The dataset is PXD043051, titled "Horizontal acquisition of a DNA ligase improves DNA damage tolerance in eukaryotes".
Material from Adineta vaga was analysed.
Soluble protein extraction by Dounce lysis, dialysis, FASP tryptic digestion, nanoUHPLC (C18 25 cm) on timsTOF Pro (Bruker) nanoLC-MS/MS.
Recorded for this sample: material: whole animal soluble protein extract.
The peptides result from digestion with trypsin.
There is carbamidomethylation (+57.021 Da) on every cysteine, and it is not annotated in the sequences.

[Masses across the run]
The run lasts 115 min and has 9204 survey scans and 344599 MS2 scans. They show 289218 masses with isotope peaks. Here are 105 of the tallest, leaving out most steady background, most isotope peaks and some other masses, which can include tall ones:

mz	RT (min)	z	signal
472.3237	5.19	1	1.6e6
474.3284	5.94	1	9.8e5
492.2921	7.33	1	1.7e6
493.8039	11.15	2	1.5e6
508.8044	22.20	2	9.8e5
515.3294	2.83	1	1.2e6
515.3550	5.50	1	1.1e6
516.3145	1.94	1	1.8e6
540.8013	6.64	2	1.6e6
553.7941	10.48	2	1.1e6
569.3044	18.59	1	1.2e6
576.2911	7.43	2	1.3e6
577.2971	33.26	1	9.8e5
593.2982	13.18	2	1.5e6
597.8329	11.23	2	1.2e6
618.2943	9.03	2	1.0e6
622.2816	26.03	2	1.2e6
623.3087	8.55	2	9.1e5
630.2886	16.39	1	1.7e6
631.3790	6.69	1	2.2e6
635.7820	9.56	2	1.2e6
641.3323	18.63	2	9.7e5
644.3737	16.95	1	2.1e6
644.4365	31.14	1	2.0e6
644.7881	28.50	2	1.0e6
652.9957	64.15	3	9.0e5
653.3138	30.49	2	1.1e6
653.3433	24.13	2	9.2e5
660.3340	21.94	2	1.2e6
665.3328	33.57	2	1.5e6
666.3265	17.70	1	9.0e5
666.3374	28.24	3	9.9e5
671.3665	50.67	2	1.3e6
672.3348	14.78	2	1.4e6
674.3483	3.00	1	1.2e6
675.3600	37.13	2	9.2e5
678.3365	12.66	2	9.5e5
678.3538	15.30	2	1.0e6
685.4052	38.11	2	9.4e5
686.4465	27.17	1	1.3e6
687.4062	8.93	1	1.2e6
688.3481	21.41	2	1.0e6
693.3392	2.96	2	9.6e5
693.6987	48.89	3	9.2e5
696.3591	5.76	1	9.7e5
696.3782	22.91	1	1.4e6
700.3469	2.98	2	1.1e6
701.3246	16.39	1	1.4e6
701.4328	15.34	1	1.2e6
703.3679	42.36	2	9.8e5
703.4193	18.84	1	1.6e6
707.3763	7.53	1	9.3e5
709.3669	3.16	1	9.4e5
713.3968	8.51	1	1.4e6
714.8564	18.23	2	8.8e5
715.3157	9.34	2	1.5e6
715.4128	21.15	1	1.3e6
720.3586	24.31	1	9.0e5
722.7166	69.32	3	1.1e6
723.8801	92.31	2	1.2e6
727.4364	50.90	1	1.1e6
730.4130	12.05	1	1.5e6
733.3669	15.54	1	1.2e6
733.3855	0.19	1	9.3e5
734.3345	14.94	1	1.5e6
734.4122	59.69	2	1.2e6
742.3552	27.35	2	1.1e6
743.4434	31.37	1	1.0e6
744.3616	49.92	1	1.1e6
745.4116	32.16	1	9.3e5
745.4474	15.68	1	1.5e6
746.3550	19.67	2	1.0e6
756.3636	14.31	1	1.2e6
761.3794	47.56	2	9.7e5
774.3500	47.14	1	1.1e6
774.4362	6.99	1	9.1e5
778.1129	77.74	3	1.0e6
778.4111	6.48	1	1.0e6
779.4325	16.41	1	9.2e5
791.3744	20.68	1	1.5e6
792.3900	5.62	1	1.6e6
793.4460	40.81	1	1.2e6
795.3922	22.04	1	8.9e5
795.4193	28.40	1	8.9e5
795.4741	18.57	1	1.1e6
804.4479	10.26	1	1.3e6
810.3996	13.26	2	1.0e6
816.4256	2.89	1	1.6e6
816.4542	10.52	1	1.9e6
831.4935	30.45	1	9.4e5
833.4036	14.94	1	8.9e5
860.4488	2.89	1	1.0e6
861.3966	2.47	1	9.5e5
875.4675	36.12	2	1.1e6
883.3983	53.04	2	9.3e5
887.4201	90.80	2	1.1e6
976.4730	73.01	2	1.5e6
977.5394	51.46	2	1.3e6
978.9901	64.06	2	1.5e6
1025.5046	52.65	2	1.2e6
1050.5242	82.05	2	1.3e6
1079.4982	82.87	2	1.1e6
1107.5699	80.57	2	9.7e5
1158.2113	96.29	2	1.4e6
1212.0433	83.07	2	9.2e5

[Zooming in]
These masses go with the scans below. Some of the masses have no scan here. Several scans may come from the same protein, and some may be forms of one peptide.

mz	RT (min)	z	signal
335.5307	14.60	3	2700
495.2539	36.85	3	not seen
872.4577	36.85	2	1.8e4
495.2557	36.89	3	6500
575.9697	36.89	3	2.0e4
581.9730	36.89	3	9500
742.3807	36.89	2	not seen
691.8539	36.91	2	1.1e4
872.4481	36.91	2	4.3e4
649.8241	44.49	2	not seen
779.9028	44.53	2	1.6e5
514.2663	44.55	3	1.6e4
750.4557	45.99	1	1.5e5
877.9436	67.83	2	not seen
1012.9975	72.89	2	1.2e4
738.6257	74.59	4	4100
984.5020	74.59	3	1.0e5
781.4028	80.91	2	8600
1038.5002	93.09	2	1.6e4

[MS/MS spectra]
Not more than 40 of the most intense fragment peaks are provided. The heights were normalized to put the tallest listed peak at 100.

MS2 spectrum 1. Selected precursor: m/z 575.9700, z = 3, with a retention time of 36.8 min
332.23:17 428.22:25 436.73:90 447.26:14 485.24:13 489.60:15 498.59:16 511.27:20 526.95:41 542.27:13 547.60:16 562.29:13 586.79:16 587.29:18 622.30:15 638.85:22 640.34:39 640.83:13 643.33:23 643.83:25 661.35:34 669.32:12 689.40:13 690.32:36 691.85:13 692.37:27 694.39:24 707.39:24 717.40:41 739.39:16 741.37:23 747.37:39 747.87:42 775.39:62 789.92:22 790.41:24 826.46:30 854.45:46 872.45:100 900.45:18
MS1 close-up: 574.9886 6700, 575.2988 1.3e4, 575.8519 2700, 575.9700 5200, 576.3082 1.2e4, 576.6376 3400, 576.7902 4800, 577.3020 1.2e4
Peptide call: FIT[-18.0106]PIYHPNVDDKGK
Estimated confidence: high, 85%
Matched peaks: 872.45 [y8] | 436.73 [y8^2+] | 775.39 [y7] | 854.45 [b7] | 717.40 [b6] | 526.95 [y14^3+] | 640.34 [b11^2+] | 661.35 [y6] | 826.46 [a7] | 643.83 [y11^2+ isotope] | 428.22 [y8-NH3^2+] | 790.41 [b14^2+] | 643.33 [y11^2+] | 789.92 [y14^2+] | 511.27 [internal-PIYH] | 587.29 [y10^2+ isotope] | 332.23 [y3] | 586.79 [y10^2+] | 447.26 [y4] | 691.85 [y12^2+] | 689.40 [a6] | 562.29 [y5]

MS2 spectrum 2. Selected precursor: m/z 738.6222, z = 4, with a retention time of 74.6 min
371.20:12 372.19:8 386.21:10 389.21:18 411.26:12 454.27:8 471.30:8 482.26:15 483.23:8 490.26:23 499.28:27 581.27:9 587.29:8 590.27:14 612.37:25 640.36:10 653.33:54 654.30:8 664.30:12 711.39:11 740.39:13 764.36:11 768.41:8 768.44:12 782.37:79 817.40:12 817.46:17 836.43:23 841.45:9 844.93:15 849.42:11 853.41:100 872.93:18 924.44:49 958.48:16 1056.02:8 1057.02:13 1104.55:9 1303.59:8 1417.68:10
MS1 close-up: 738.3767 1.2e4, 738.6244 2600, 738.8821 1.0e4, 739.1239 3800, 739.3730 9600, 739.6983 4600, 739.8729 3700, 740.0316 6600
Peptide call: AIANLIDS[+27.9949]PNIEHALNAEIAAEYTQNK
Estimated confidence: very low, 25%
Matched peaks: 853.41 [y7] | 782.37 [y6] | 653.33 [y5] | 924.44 [y8] | 490.26 [y4] | 389.21 [y3] | 371.20 [y3-H2O] | 849.42 [b16-NH3^2+] | 764.36 [y6-H2O] | 372.19 [y3-NH3]

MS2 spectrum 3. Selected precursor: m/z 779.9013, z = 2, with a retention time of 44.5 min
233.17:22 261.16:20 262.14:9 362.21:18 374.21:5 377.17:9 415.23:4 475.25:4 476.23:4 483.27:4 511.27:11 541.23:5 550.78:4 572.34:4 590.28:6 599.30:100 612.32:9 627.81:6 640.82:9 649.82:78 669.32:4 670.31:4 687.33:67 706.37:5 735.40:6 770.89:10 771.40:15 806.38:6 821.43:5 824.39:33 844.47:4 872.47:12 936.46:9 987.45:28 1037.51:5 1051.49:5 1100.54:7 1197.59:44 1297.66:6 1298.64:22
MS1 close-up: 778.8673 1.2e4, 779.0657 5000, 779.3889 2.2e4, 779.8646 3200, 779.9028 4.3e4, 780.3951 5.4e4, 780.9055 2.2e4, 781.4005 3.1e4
Peptide call: FITPIYHPNVDDK
Estimated confidence: very high, 99%
Matched peaks: 599.30 [y10^2+] | 649.82 [y11^2+] | 687.33 [y6] | 1197.59 [y10] | 824.39 [y7] | 987.45 [y8] | 233.17 [a2] | 1298.64 [y11] | 261.16 [b2] | 362.21 [b3] | 771.40 [parent-NH3^2+] | 872.47 [b7] | 511.27 [internal-PIYH] | 770.89 [parent-H2O^2+] | 640.82 [b11-NH3^2+] | 377.17 [y3] | 262.14 [y2] | 1100.54 [y9] | 806.38 [y7-H2O] | 735.40 [b6] | 590.28 [y5] | 1297.66 [b11] | 706.37 [y12^2+] | 541.23 [internal-PNVDD] | 374.21 [internal-PIY] | 844.47 [a7] | 550.78 [y9^2+] | 475.25 [internal-TPIY] | 476.23 [y4] | 572.34 [b5] | 669.32 [y6-H2O] | 670.31 [y6-NH3]

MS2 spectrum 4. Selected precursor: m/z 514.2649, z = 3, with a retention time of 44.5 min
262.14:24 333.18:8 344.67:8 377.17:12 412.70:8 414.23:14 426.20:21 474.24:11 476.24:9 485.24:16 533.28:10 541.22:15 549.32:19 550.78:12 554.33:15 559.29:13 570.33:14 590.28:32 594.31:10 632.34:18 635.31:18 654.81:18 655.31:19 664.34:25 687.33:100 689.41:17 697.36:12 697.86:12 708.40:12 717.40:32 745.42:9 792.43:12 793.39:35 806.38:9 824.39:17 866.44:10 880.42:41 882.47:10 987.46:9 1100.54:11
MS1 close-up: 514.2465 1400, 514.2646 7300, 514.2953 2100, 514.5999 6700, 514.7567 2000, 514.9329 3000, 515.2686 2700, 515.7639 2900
Against scan 3, this peptide measures about 18.02 Da lighter. Shared peaks include that scan's y3, y4, y5, y6, y7, y8, y9 and y9^2+. Moved by the same mass, divided by the ion's charge: scan 3's b5 to 554.33, b6 to 717.40, y12^2+ to 697.36.
Peptide call: FIT[-18.0106]PIYHPNVDDK
Estimated confidence: high, 85%
Matched peaks: 687.33 [y6] | 717.40 [b6] | 590.28 [y5] | 262.14 [y2] | 426.20 [internal-PNVD] | 689.41 [a6] | 824.39 [y7] | 554.33 [b5] | 541.22 [internal-PNVDD] | 377.17 [y3] | 550.78 [y9^2+] | 697.86 [y12^2+ isotope] | 697.36 [y12^2+] | 1100.54 [y9] | 533.28 [b9^2+] | 987.46 [y8] | 476.24 [y4] | 806.38 [y7-H2O] | 412.70 [y7^2+]

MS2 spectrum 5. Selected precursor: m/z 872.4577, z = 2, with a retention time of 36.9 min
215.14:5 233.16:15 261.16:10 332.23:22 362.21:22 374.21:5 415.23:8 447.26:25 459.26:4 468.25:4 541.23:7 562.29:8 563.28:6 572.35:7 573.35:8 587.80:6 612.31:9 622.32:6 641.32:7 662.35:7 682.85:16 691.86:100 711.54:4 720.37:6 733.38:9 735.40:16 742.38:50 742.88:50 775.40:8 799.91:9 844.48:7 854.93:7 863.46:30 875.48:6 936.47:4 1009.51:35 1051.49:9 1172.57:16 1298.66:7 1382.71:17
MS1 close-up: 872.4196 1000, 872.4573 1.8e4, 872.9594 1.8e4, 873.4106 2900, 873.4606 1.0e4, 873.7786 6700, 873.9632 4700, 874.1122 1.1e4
Compared with scan 1, this peptide measures about 18.01 Da heavier. Shared peaks include that scan's y3, y4, y5, y7 and y12^2+. Shifted by that mass: scan 1's b6 to 735.40.
Peptide call: FITPIYHPNVDDKGK
Estimated confidence: very high, 99%
Matched peaks: 691.86 [y12^2+] | 742.88 [y13^2+ isotope] | 742.38 [y13^2+] | 1009.51 [y9] | 863.46 [parent-H2O^2+] | 447.26 [y4] | 332.23 [y3] | 362.21 [b3] | 1382.71 [y12] | 1172.57 [y10] | 735.40 [b6] | 682.85 [y12-H2O^2+] | 233.16 [a2] | 261.16 [b2] | 733.38 [y13-H2O^2+] | 775.40 [y7] | 562.29 [y5] | 541.23 [internal-PNVDD] | 572.35 [b5] | 374.21 [internal-PIY] | 215.14 [internal-IT] | 459.26 [b4]

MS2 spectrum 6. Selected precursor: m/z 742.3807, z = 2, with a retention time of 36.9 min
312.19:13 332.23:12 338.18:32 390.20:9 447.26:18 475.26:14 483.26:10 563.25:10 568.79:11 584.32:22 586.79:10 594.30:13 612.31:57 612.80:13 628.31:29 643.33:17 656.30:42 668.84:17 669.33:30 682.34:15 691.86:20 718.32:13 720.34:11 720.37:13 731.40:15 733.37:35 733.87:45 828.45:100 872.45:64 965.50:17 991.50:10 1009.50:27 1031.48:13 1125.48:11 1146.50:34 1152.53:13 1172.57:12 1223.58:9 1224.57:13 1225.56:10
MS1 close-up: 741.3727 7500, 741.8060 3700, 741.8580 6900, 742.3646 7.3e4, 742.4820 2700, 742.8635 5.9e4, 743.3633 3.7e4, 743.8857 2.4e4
Against scan 5, the neutral mass is about 260.15 Da lighter. Shared peaks include that scan's y3, y4, y9, y10 and y12^2+. Shifted by that mass: scan 5's b5 to 312.19 (b3 here), b6 to 475.26 (b4 here).
Peptide call: TPIYHPNVDDKGK
Estimated confidence: very high, 99%
Matched peaks: 872.45 [y8] | 612.31 [b5] | 733.87 [parent-NH3^2+] | 733.37 [parent-H2O^2+] | 669.33 [b12^2+] | 1009.50 [y9] | 584.32 [a5] | 691.86 [y12^2+] | 447.26 [y4] | 643.33 [y11^2+] | 475.26 [b4] | 312.19 [b3] | 1152.53 [b10] | 594.30 [b5-H2O] | 1172.57 [y10] | 332.23 [y3] | 586.79 [y10^2+] | 991.50 [y9-H2O]

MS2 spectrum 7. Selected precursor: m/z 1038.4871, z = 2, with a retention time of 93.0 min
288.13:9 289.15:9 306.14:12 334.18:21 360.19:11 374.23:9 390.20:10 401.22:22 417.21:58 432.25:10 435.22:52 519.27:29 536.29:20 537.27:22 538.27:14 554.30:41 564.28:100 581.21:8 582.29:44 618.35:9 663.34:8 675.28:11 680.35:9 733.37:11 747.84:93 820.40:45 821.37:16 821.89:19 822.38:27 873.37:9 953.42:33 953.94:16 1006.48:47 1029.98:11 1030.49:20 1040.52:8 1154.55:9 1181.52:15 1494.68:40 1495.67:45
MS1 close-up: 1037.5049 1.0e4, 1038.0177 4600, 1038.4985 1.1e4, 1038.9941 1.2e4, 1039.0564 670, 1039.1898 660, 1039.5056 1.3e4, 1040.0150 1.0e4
Peptide call: GLYTFPDEFWSDVSDVAK
Estimated confidence: very high, 99%
Matched peaks: 564.28 [b5-H2O] | 747.84 [y13^2+] | 417.21 [b4-H2O] | 435.22 [b4] | 1006.48 [y9] | 1495.67 [y13 isotope] | 820.40 [y8] | 582.29 [b5] | 554.30 [a5] | 1494.68 [y13] | 953.42 [y16^2+] | 519.27 [y5] | 334.18 [b3] | 1030.49 [parent-NH3^2+ isotope] | 821.37 [y14^2+] | 733.37 [y7] | 675.28 [internal-PDEFW] | 1029.98 [parent-NH3^2+] | 432.25 [y4] | 618.35 [y6]

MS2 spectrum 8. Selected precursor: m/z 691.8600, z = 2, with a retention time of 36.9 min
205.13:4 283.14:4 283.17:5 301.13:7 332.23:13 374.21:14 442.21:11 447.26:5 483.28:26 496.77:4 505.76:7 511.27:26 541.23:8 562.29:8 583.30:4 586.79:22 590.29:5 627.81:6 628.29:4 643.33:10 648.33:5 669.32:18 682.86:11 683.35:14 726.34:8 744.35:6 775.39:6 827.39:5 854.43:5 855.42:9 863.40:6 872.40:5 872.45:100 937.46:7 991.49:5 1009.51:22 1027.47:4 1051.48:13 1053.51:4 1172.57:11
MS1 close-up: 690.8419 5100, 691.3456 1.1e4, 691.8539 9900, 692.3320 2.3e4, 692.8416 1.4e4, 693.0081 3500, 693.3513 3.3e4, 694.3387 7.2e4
Against scan 6, this peptide measures about 101.04 Da lighter. Recurring here: that scan's y3, y4, y8, y9, y10, y10^2+ and y11^2+. Shifted by that mass: scan 6's b4 to 374.21 (b3 here), b5 to 511.27 (b4 here), b10 to 1051.48 (b9 here).
Peptide call: PIYHPNVDDKGK
Estimated confidence: very high, 99%
Matched peaks: 872.45 [y8] | 483.28 [a4] | 511.27 [b4] | 1009.51 [y9] | 586.79 [y10^2+] | 669.32 [internal-PNVDDK] | 374.21 [b3] | 683.35 [parent-NH3^2+] | 332.23 [y3] | 1051.48 [b9] | 682.86 [parent-H2O^2+] | 1172.57 [y10] | 643.33 [y11^2+] | 855.42 [y8-NH3] | 562.29 [y5] | 541.23 [internal-PNVDD] | 301.13 [internal-YH] | 775.39 [y7] | 991.49 [y9-H2O] | 854.43 [y8-H2O] | 447.26 [y4] | 590.29 [b10^2+]

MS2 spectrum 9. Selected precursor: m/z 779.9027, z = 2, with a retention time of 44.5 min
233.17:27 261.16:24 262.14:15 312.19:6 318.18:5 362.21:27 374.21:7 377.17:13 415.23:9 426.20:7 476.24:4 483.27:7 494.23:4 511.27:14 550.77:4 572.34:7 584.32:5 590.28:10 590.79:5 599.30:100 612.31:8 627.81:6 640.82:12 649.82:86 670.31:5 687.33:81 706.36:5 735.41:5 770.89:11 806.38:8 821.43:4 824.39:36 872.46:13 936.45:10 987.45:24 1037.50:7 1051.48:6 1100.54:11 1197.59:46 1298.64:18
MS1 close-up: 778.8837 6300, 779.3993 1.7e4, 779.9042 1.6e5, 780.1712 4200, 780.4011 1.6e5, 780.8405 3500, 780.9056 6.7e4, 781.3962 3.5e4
Same precursor as scan 3 and at about the same time. Recurring here: that scan's y8, y9, y9^2+, y10, y10^2+, y11, y11^2+ and y12^2+.
Peptide call: FITPIYHPNVDDK
Estimated confidence: very high, 99%
Matched peaks: 599.30 [y10^2+] | 649.82 [y11^2+] | 687.33 [y6] | 1197.59 [y10] | 824.39 [y7] | 233.17 [a2] | 362.21 [b3] | 987.45 [y8] | 261.16 [b2] | 1298.64 [y11] | 262.14 [y2] | 511.27 [internal-PIYH] | 872.46 [b7] | 377.17 [y3] | 640.82 [b11-NH3^2+] | 770.89 [parent-H2O^2+] | 1100.54 [y9] | 590.28 [y5] | 806.38 [y7-H2O] | 572.34 [b5] | 426.20 [internal-PNVD] | 374.21 [internal-PIY] | 312.19 [internal-ITP] | 706.36 [y12^2+] | 735.41 [b6] | 590.79 [y10-NH3^2+] | 476.24 [y4] | 550.77 [y9^2+] | 494.23 [y8^2+]

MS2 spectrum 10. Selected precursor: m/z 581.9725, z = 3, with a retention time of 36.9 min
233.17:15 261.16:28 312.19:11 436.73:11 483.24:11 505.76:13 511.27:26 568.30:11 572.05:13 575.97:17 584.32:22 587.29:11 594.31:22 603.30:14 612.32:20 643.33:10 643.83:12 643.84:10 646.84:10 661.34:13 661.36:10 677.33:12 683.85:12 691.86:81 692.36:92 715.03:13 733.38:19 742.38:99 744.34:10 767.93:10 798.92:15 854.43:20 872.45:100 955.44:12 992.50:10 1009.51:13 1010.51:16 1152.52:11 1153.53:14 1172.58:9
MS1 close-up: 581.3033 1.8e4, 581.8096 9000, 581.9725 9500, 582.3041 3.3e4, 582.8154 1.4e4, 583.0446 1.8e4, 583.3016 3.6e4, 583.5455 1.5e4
Same neutral mass as scan 5, at another charge and at about the same time. Shared peaks include that scan's b2, y9, y10, y12^2+ and y13^2+.
Peptide call: FITPIYHPNVDDKGK
Estimated confidence: very high, 99%
Matched peaks: 872.45 [y8] | 742.38 [y13^2+] | 692.36 [y12^2+ isotope] | 691.86 [y12^2+] | 261.16 [b2] | 854.43 [y8-H2O] | 733.38 [y13-H2O^2+] | 575.97 [parent-H2O^3+] | 1010.51 [y9 isotope] | 233.17 [a2] | 798.92 [y14^2+] | 1009.51 [y9] | 643.83 [y11^2+ isotope] | 312.19 [internal-ITP] | 436.73 [b7^2+] | 643.33 [y11^2+] | 661.36 [y6] | 1172.58 [y10]

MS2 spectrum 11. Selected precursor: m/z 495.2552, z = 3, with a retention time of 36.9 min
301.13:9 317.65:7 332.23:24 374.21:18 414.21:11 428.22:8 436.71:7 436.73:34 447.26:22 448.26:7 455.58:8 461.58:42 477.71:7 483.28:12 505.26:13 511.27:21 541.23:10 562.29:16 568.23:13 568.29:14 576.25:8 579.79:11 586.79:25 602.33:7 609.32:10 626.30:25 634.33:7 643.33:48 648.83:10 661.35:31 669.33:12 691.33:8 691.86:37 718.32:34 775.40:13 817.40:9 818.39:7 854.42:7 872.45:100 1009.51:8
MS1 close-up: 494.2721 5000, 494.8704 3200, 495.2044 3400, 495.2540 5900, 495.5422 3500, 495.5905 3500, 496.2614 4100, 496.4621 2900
Same neutral mass as scan 6, in a different charge state and at about the same time. The peaks in common include that scan's b12^2+, y3, y4, y8, y9, y10^2+, y11^2+ and y12^2+.
Peptide call: TPIYHPNVDDKGK
Estimated confidence: very high, 99%
Matched peaks: 872.45 [y8] | 643.33 [y11^2+] | 461.58 [y12^3+] | 691.86 [y12^2+] | 436.73 [y8^2+] | 661.35 [y6] | 586.79 [y10^2+] | 332.23 [y3] | 447.26 [y4] | 511.27 [internal-PIYH] | 374.21 [internal-PIY] | 562.29 [y5] | 775.40 [y7] | 505.26 [y9^2+] | 669.33 [b12^2+] | 414.21 [internal-IYH] | 301.13 [internal-YH] | 1009.51 [y9] | 428.22 [y8-NH3^2+] | 634.33 [y11-H2O^2+] | 854.42 [y8-H2O]

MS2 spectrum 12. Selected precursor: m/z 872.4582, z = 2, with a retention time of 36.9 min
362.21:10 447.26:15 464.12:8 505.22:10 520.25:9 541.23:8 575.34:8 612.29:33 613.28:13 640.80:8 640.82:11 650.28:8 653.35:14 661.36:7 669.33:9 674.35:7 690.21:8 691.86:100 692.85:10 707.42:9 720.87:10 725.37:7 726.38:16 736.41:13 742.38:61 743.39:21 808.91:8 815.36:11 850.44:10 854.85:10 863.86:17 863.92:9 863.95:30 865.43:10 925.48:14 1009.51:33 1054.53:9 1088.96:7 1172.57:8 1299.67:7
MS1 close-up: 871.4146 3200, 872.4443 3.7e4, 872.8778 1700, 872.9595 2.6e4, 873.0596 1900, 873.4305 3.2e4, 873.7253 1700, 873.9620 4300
Same precursor as scan 5 and at about the same time. Shared peaks include that scan's b3, y4, y9, y10, y12^2+ and y13^2+.
Peptide call: FITPIYHPNVDDKGK
Estimated confidence: high, 90%
Matched peaks: 691.86 [y12^2+] | 742.38 [y13^2+] | 1009.51 [y9] | 863.95 [parent-NH3^2+] | 447.26 [y4] | 640.82 [b11-NH3^2+] | 362.21 [b3] | 541.23 [internal-PNVDD] | 1172.57 [y10] | 661.36 [y6]

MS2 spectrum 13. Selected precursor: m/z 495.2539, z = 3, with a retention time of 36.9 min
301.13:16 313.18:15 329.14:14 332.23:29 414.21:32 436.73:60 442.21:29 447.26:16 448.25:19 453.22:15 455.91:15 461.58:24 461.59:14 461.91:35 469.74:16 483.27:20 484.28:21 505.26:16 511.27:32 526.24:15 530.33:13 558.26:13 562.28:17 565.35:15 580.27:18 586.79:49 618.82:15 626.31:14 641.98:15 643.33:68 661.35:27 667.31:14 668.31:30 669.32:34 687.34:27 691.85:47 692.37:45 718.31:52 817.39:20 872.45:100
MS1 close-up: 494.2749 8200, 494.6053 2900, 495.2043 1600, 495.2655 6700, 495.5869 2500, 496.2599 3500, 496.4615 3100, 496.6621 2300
The same precursor as scan 11 and at about the same time. Shared peaks include scan 11's y6, y8, y8^2+, y9^2+, y10^2+, y11^2+, y12^2+ and y12^3+.
Peptide call: TPIYHPNVDDKGK
Estimated confidence: very high, 99%
Matched peaks: 872.45 [y8] | 643.33 [y11^2+] | 436.73 [y8^2+] | 586.79 [y10^2+] | 691.85 [y12^2+] | 461.91 [y12^3+ isotope] | 669.32 [b12^2+] | 414.21 [internal-IYH] | 332.23 [y3] | 661.35 [y6] | 461.58 [y12^3+] | 562.28 [y5] | 447.26 [y4] | 505.26 [y9^2+]

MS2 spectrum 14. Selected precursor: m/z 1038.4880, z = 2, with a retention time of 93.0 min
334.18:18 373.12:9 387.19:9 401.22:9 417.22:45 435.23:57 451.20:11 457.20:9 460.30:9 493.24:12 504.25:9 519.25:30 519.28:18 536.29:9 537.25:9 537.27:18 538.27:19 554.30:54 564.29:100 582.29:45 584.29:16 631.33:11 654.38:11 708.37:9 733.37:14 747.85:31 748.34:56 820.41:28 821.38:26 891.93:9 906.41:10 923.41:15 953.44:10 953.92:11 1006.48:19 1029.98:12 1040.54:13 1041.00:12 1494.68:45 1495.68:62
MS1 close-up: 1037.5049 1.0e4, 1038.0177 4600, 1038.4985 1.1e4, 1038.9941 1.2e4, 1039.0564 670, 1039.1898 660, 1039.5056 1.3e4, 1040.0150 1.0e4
The same precursor as scan 7 and at about the same time. The peaks in common include that scan's y5, y7, y8, y9, y13, y13^2+, y14^2+ and y16^2+.
Peptide call: GLYTFPDEFWSDVSDVAK
Estimated confidence: very high, 99%
Matched peaks: 564.29 [b5-H2O] | 1495.68 [y13 isotope] | 435.23 [b4] | 748.34 [y13^2+ isotope] | 554.30 [a5] | 417.22 [b4-H2O] | 582.29 [b5] | 1494.68 [y13] | 747.85 [y13^2+] | 820.41 [y8] | 821.38 [y14^2+] | 1006.48 [y9] | 334.18 [b3] | 519.28 [y5] | 923.41 [b8] | 733.37 [y7] | 1029.98 [parent-NH3^2+] | 953.44 [y16^2+]

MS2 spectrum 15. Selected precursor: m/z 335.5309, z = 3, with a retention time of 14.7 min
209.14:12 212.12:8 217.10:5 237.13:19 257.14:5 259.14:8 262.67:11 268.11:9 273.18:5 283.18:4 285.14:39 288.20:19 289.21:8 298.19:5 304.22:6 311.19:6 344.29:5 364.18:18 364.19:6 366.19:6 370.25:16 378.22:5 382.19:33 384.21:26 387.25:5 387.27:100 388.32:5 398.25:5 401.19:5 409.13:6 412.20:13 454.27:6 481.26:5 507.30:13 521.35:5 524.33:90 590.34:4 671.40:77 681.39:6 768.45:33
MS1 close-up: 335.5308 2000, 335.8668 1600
Peptide call: no reliable match

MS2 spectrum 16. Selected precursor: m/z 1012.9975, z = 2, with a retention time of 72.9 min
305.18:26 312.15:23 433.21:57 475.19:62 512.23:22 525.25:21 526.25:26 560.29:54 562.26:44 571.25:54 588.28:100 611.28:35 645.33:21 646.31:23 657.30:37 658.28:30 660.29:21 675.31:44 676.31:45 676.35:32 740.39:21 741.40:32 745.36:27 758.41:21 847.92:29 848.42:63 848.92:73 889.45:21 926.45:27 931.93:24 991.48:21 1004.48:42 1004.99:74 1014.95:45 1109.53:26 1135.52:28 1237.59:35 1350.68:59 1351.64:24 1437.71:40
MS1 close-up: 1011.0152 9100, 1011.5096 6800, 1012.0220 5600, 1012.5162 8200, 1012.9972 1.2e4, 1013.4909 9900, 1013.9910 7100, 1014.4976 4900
Peptide call: SSWNISPTSTCLCLISAK
Estimated confidence: very low, 30%
Lower-ranked matches: SSWNLSPTSTCLCLISAK, very low, 30%
Matched peaks for the first candidate: 588.28 [b5] | 1004.99 [parent-NH3^2+ isotope] | 475.19 [b4] | 1350.68 [y12] | 571.25 [b5-NH3] | 675.31 [b6] | 1004.48 [parent-NH3^2+] | 1437.71 [y13] | 657.30 [b6-H2O] | 658.28 [b6-NH3] | 305.18 [y3]
Probably co-isolated: ESIPFAIMGSNTTLESNGR/2 at m/z 1012.49, with 562.26 [y5] | 645.33 [b6] | 758.41 [b7] | 889.45 [b8] | 991.48 [y9]

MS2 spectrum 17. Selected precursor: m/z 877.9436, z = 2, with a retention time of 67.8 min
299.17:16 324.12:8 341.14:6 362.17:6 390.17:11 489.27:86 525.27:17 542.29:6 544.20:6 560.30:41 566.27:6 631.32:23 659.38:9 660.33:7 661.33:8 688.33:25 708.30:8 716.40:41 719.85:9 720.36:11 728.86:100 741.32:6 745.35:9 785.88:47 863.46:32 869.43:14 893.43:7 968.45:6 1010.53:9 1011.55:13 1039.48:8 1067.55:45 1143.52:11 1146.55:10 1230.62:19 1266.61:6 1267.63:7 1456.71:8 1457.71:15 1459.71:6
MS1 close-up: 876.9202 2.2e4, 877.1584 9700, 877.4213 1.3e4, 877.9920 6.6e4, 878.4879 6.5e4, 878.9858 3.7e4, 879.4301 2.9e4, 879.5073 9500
Peptide call: AINPEYGFFGVAPGTSK
Estimated confidence: very high, 99%
Matched peaks: 728.86 [y14^2+] | 489.27 [y5] | 785.88 [y15^2+] | 1067.55 [y11] | 716.40 [y8] | 560.30 [y6] | 863.46 [y9] | 688.33 [b6] | 1230.62 [y12] | 525.27 [b5] | 299.17 [b3] | 869.43 [parent-NH3^2+] | 720.36 [y14-H2O^2+ isotope] | 390.17 [internal-PEY] | 1010.53 [y10] | 719.85 [y14-H2O^2+] | 745.35 [b7] | 659.38 [y7] | 1039.48 [b9] | 1456.71 [y14] | 1267.63 [b12 isotope] | 660.33 [a6] | 741.32 [internal-PEYGFF] | 542.29 [y6-H2O] | 1266.61 [b12]

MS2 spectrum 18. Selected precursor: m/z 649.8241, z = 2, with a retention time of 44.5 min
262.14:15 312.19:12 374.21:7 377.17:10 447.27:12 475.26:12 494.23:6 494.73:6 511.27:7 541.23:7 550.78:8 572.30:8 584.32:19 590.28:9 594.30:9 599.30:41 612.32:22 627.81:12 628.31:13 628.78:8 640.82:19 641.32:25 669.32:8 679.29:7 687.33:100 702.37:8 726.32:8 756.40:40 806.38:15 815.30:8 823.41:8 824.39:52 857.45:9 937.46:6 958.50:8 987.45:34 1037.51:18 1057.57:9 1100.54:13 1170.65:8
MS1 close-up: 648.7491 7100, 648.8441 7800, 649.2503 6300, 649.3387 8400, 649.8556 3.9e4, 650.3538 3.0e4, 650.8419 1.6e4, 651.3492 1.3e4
Against scan 13, this peptide measures about 185.11 Da lighter. Moved by the same mass, divided by the ion's charge: that scan's y5 to 377.17 (y3 here), y8 to 687.33 (y6 here), y10^2+ to 494.23 (y8^2+ here), y11^2+ to 550.78 (y9^2+ here), y12^2+ to 599.30 (y10^2+ here).
Peptide call: TPIYHPNVDDK
Estimated confidence: very high, 99%
Matched peaks: 687.33 [y6] | 824.39 [y7] | 599.30 [y10^2+] | 987.45 [y8] | 641.32 [parent-H2O^2+ isotope] | 612.32 [b5] | 640.82 [parent-H2O^2+] | 584.32 [a5] | 1037.51 [b9] | 262.14 [y2] | 806.38 [b7-NH3] | 1100.54 [y9] | 312.19 [b3] | 475.26 [b4] | 377.17 [y3] | 590.28 [y5] | 594.30 [b5-H2O] | 669.32 [y6-H2O] | 823.41 [b7] | 550.78 [y9^2+] | 374.21 [internal-PIY] | 494.73 [y8^2+ isotope] | 494.23 [y8^2+]

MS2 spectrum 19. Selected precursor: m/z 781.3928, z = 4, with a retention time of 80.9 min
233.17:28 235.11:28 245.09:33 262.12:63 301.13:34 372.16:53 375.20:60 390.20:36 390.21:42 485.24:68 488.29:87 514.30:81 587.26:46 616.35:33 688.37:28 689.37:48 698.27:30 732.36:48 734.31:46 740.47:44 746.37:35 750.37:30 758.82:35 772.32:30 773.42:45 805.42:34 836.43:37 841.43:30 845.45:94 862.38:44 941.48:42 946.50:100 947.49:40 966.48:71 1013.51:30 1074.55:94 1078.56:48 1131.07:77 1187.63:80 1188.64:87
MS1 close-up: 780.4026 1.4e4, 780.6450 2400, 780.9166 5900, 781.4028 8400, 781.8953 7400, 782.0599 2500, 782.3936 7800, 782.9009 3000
Peptide call: not identified

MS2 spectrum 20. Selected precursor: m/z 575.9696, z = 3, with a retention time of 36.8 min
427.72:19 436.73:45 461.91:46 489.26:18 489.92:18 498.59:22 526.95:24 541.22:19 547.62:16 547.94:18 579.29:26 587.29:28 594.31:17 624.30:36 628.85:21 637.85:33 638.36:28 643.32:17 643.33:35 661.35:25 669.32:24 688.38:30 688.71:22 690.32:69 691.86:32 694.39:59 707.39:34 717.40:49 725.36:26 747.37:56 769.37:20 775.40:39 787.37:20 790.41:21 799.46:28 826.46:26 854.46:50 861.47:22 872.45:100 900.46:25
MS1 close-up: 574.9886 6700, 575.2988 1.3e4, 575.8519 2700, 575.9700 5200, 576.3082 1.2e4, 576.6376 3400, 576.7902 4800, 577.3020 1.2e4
Same precursor as scan 1 and at about the same time. Recurring here: that scan's b7, y6, y7, y8, y8^2+, y11^2+, y12^2+ and y14^3+.
Peptide call: FIT[-18.0106]PIYHPNVDDKGK
Estimated confidence: high, 85%
Matched peaks: 872.45 [y8] | 854.46 [b7] | 717.40 [b6] | 436.73 [y8^2+] | 775.40 [y7] | 643.33 [y11^2+] | 691.86 [y12^2+] | 826.46 [a7] | 661.35 [y6] | 526.95 [y14^3+] | 669.32 [internal-PNVDDK] | 541.22 [internal-PNVDD] | 489.26 [y13^3+]

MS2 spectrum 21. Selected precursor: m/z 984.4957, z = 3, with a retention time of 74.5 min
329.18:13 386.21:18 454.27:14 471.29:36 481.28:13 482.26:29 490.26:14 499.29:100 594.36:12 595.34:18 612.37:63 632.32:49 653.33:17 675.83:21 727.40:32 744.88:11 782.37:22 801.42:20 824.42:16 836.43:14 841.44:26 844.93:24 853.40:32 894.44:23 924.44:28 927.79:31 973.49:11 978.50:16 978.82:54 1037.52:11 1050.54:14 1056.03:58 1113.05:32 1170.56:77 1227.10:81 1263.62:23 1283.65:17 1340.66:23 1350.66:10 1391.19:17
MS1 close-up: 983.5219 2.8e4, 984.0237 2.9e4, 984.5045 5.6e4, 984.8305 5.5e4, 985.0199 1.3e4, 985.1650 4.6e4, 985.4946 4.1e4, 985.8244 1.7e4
Peptide call: AIANLIDS[+27.9949]PNIEHALNAEIAAEYTQNK
Estimated confidence: very low, 20%
Lower-ranked matches: [+27.9949]-AIANLIDSPNIEHALNAEIAAEYTQNK, very low, 10%
Matched peaks for the first candidate: 978.82 [parent-NH3^3+] | 853.40 [y7] | 924.44 [y8] | 782.37 [y6] | 653.33 [y5] | 978.50 [parent-H2O^3+] | 490.26 [y4] | 1037.52 [b10]

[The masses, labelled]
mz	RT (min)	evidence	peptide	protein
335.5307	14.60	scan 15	unknown	-
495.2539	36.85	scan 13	TPIYHPNVDDKGK	UBC core domain-containing protein (A0A814PHC2)
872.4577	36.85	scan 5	FITPIYHPNVDDKGK	UBC core domain-containing protein (A0A814PHC2)
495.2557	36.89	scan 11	TPIYHPNVDDKGK	UBC core domain-containing protein (A0A814PHC2)
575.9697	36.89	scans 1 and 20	FIT[-18.0106]PIYHPNVDDKGK	UBC core domain-containing protein (A0A814PHC2)
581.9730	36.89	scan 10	FITPIYHPNVDDKGK	UBC core domain-containing protein (A0A814PHC2)
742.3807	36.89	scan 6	TPIYHPNVDDKGK	UBC core domain-containing protein (A0A814PHC2)
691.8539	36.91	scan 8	PIYHPNVDDKGK	UBC core domain-containing protein (A0A814PHC2)
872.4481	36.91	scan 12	FITPIYHPNVDDKGK	UBC core domain-containing protein (A0A814PHC2)
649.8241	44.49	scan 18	TPIYHPNVDDK	UBC core domain-containing protein (A0A814PHC2)
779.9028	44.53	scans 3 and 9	FITPIYHPNVDDK	UBC core domain-containing protein (A0A814PHC2)
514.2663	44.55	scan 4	FIT[-18.0106]PIYHPNVDDK	UBC core domain-containing protein (A0A814PHC2)
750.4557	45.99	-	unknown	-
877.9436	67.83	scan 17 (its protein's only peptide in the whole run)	AINPEYGFFGVAPGTSK	phosphoenolpyruvate carboxykinase (GTP) (A0A814TPY9) (rests on one peptide)
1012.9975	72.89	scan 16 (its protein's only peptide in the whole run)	SSWNISPTSTCLCLISAK (only a guess)	Abasic site processing protein HMCES (A0A813N5M5), if the peptide is right (rests on one peptide)
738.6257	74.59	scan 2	AIANLIDS[+27.9949]PNIEHALNAEIAAEYTQNK (only a guess)	UBC core domain-containing protein (A0A814PHC2), if the peptide is right
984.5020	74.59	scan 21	AIANLIDS[+27.9949]PNIEHALNAEIAAEYTQNK (only a guess)	UBC core domain-containing protein (A0A814PHC2), if the peptide is right
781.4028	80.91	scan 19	unknown	-
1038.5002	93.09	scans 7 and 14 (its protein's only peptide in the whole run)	GLYTFPDEFWSDVSDVAK	Uncharacterized protein (A0A814PL92) (rests on one peptide)

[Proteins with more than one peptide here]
- Scans 1, 3, 4, 5, 6, 8, 9, 10, 11, 12, 13, 18 and 20: 5 peptides of UBC core domain-containing protein (OKA104_LOCUS25771, A0A814PHC2, Adineta steineri). These scans cover residues 79-93 of its 322 residues. Scans 2 and 21 may belong here too.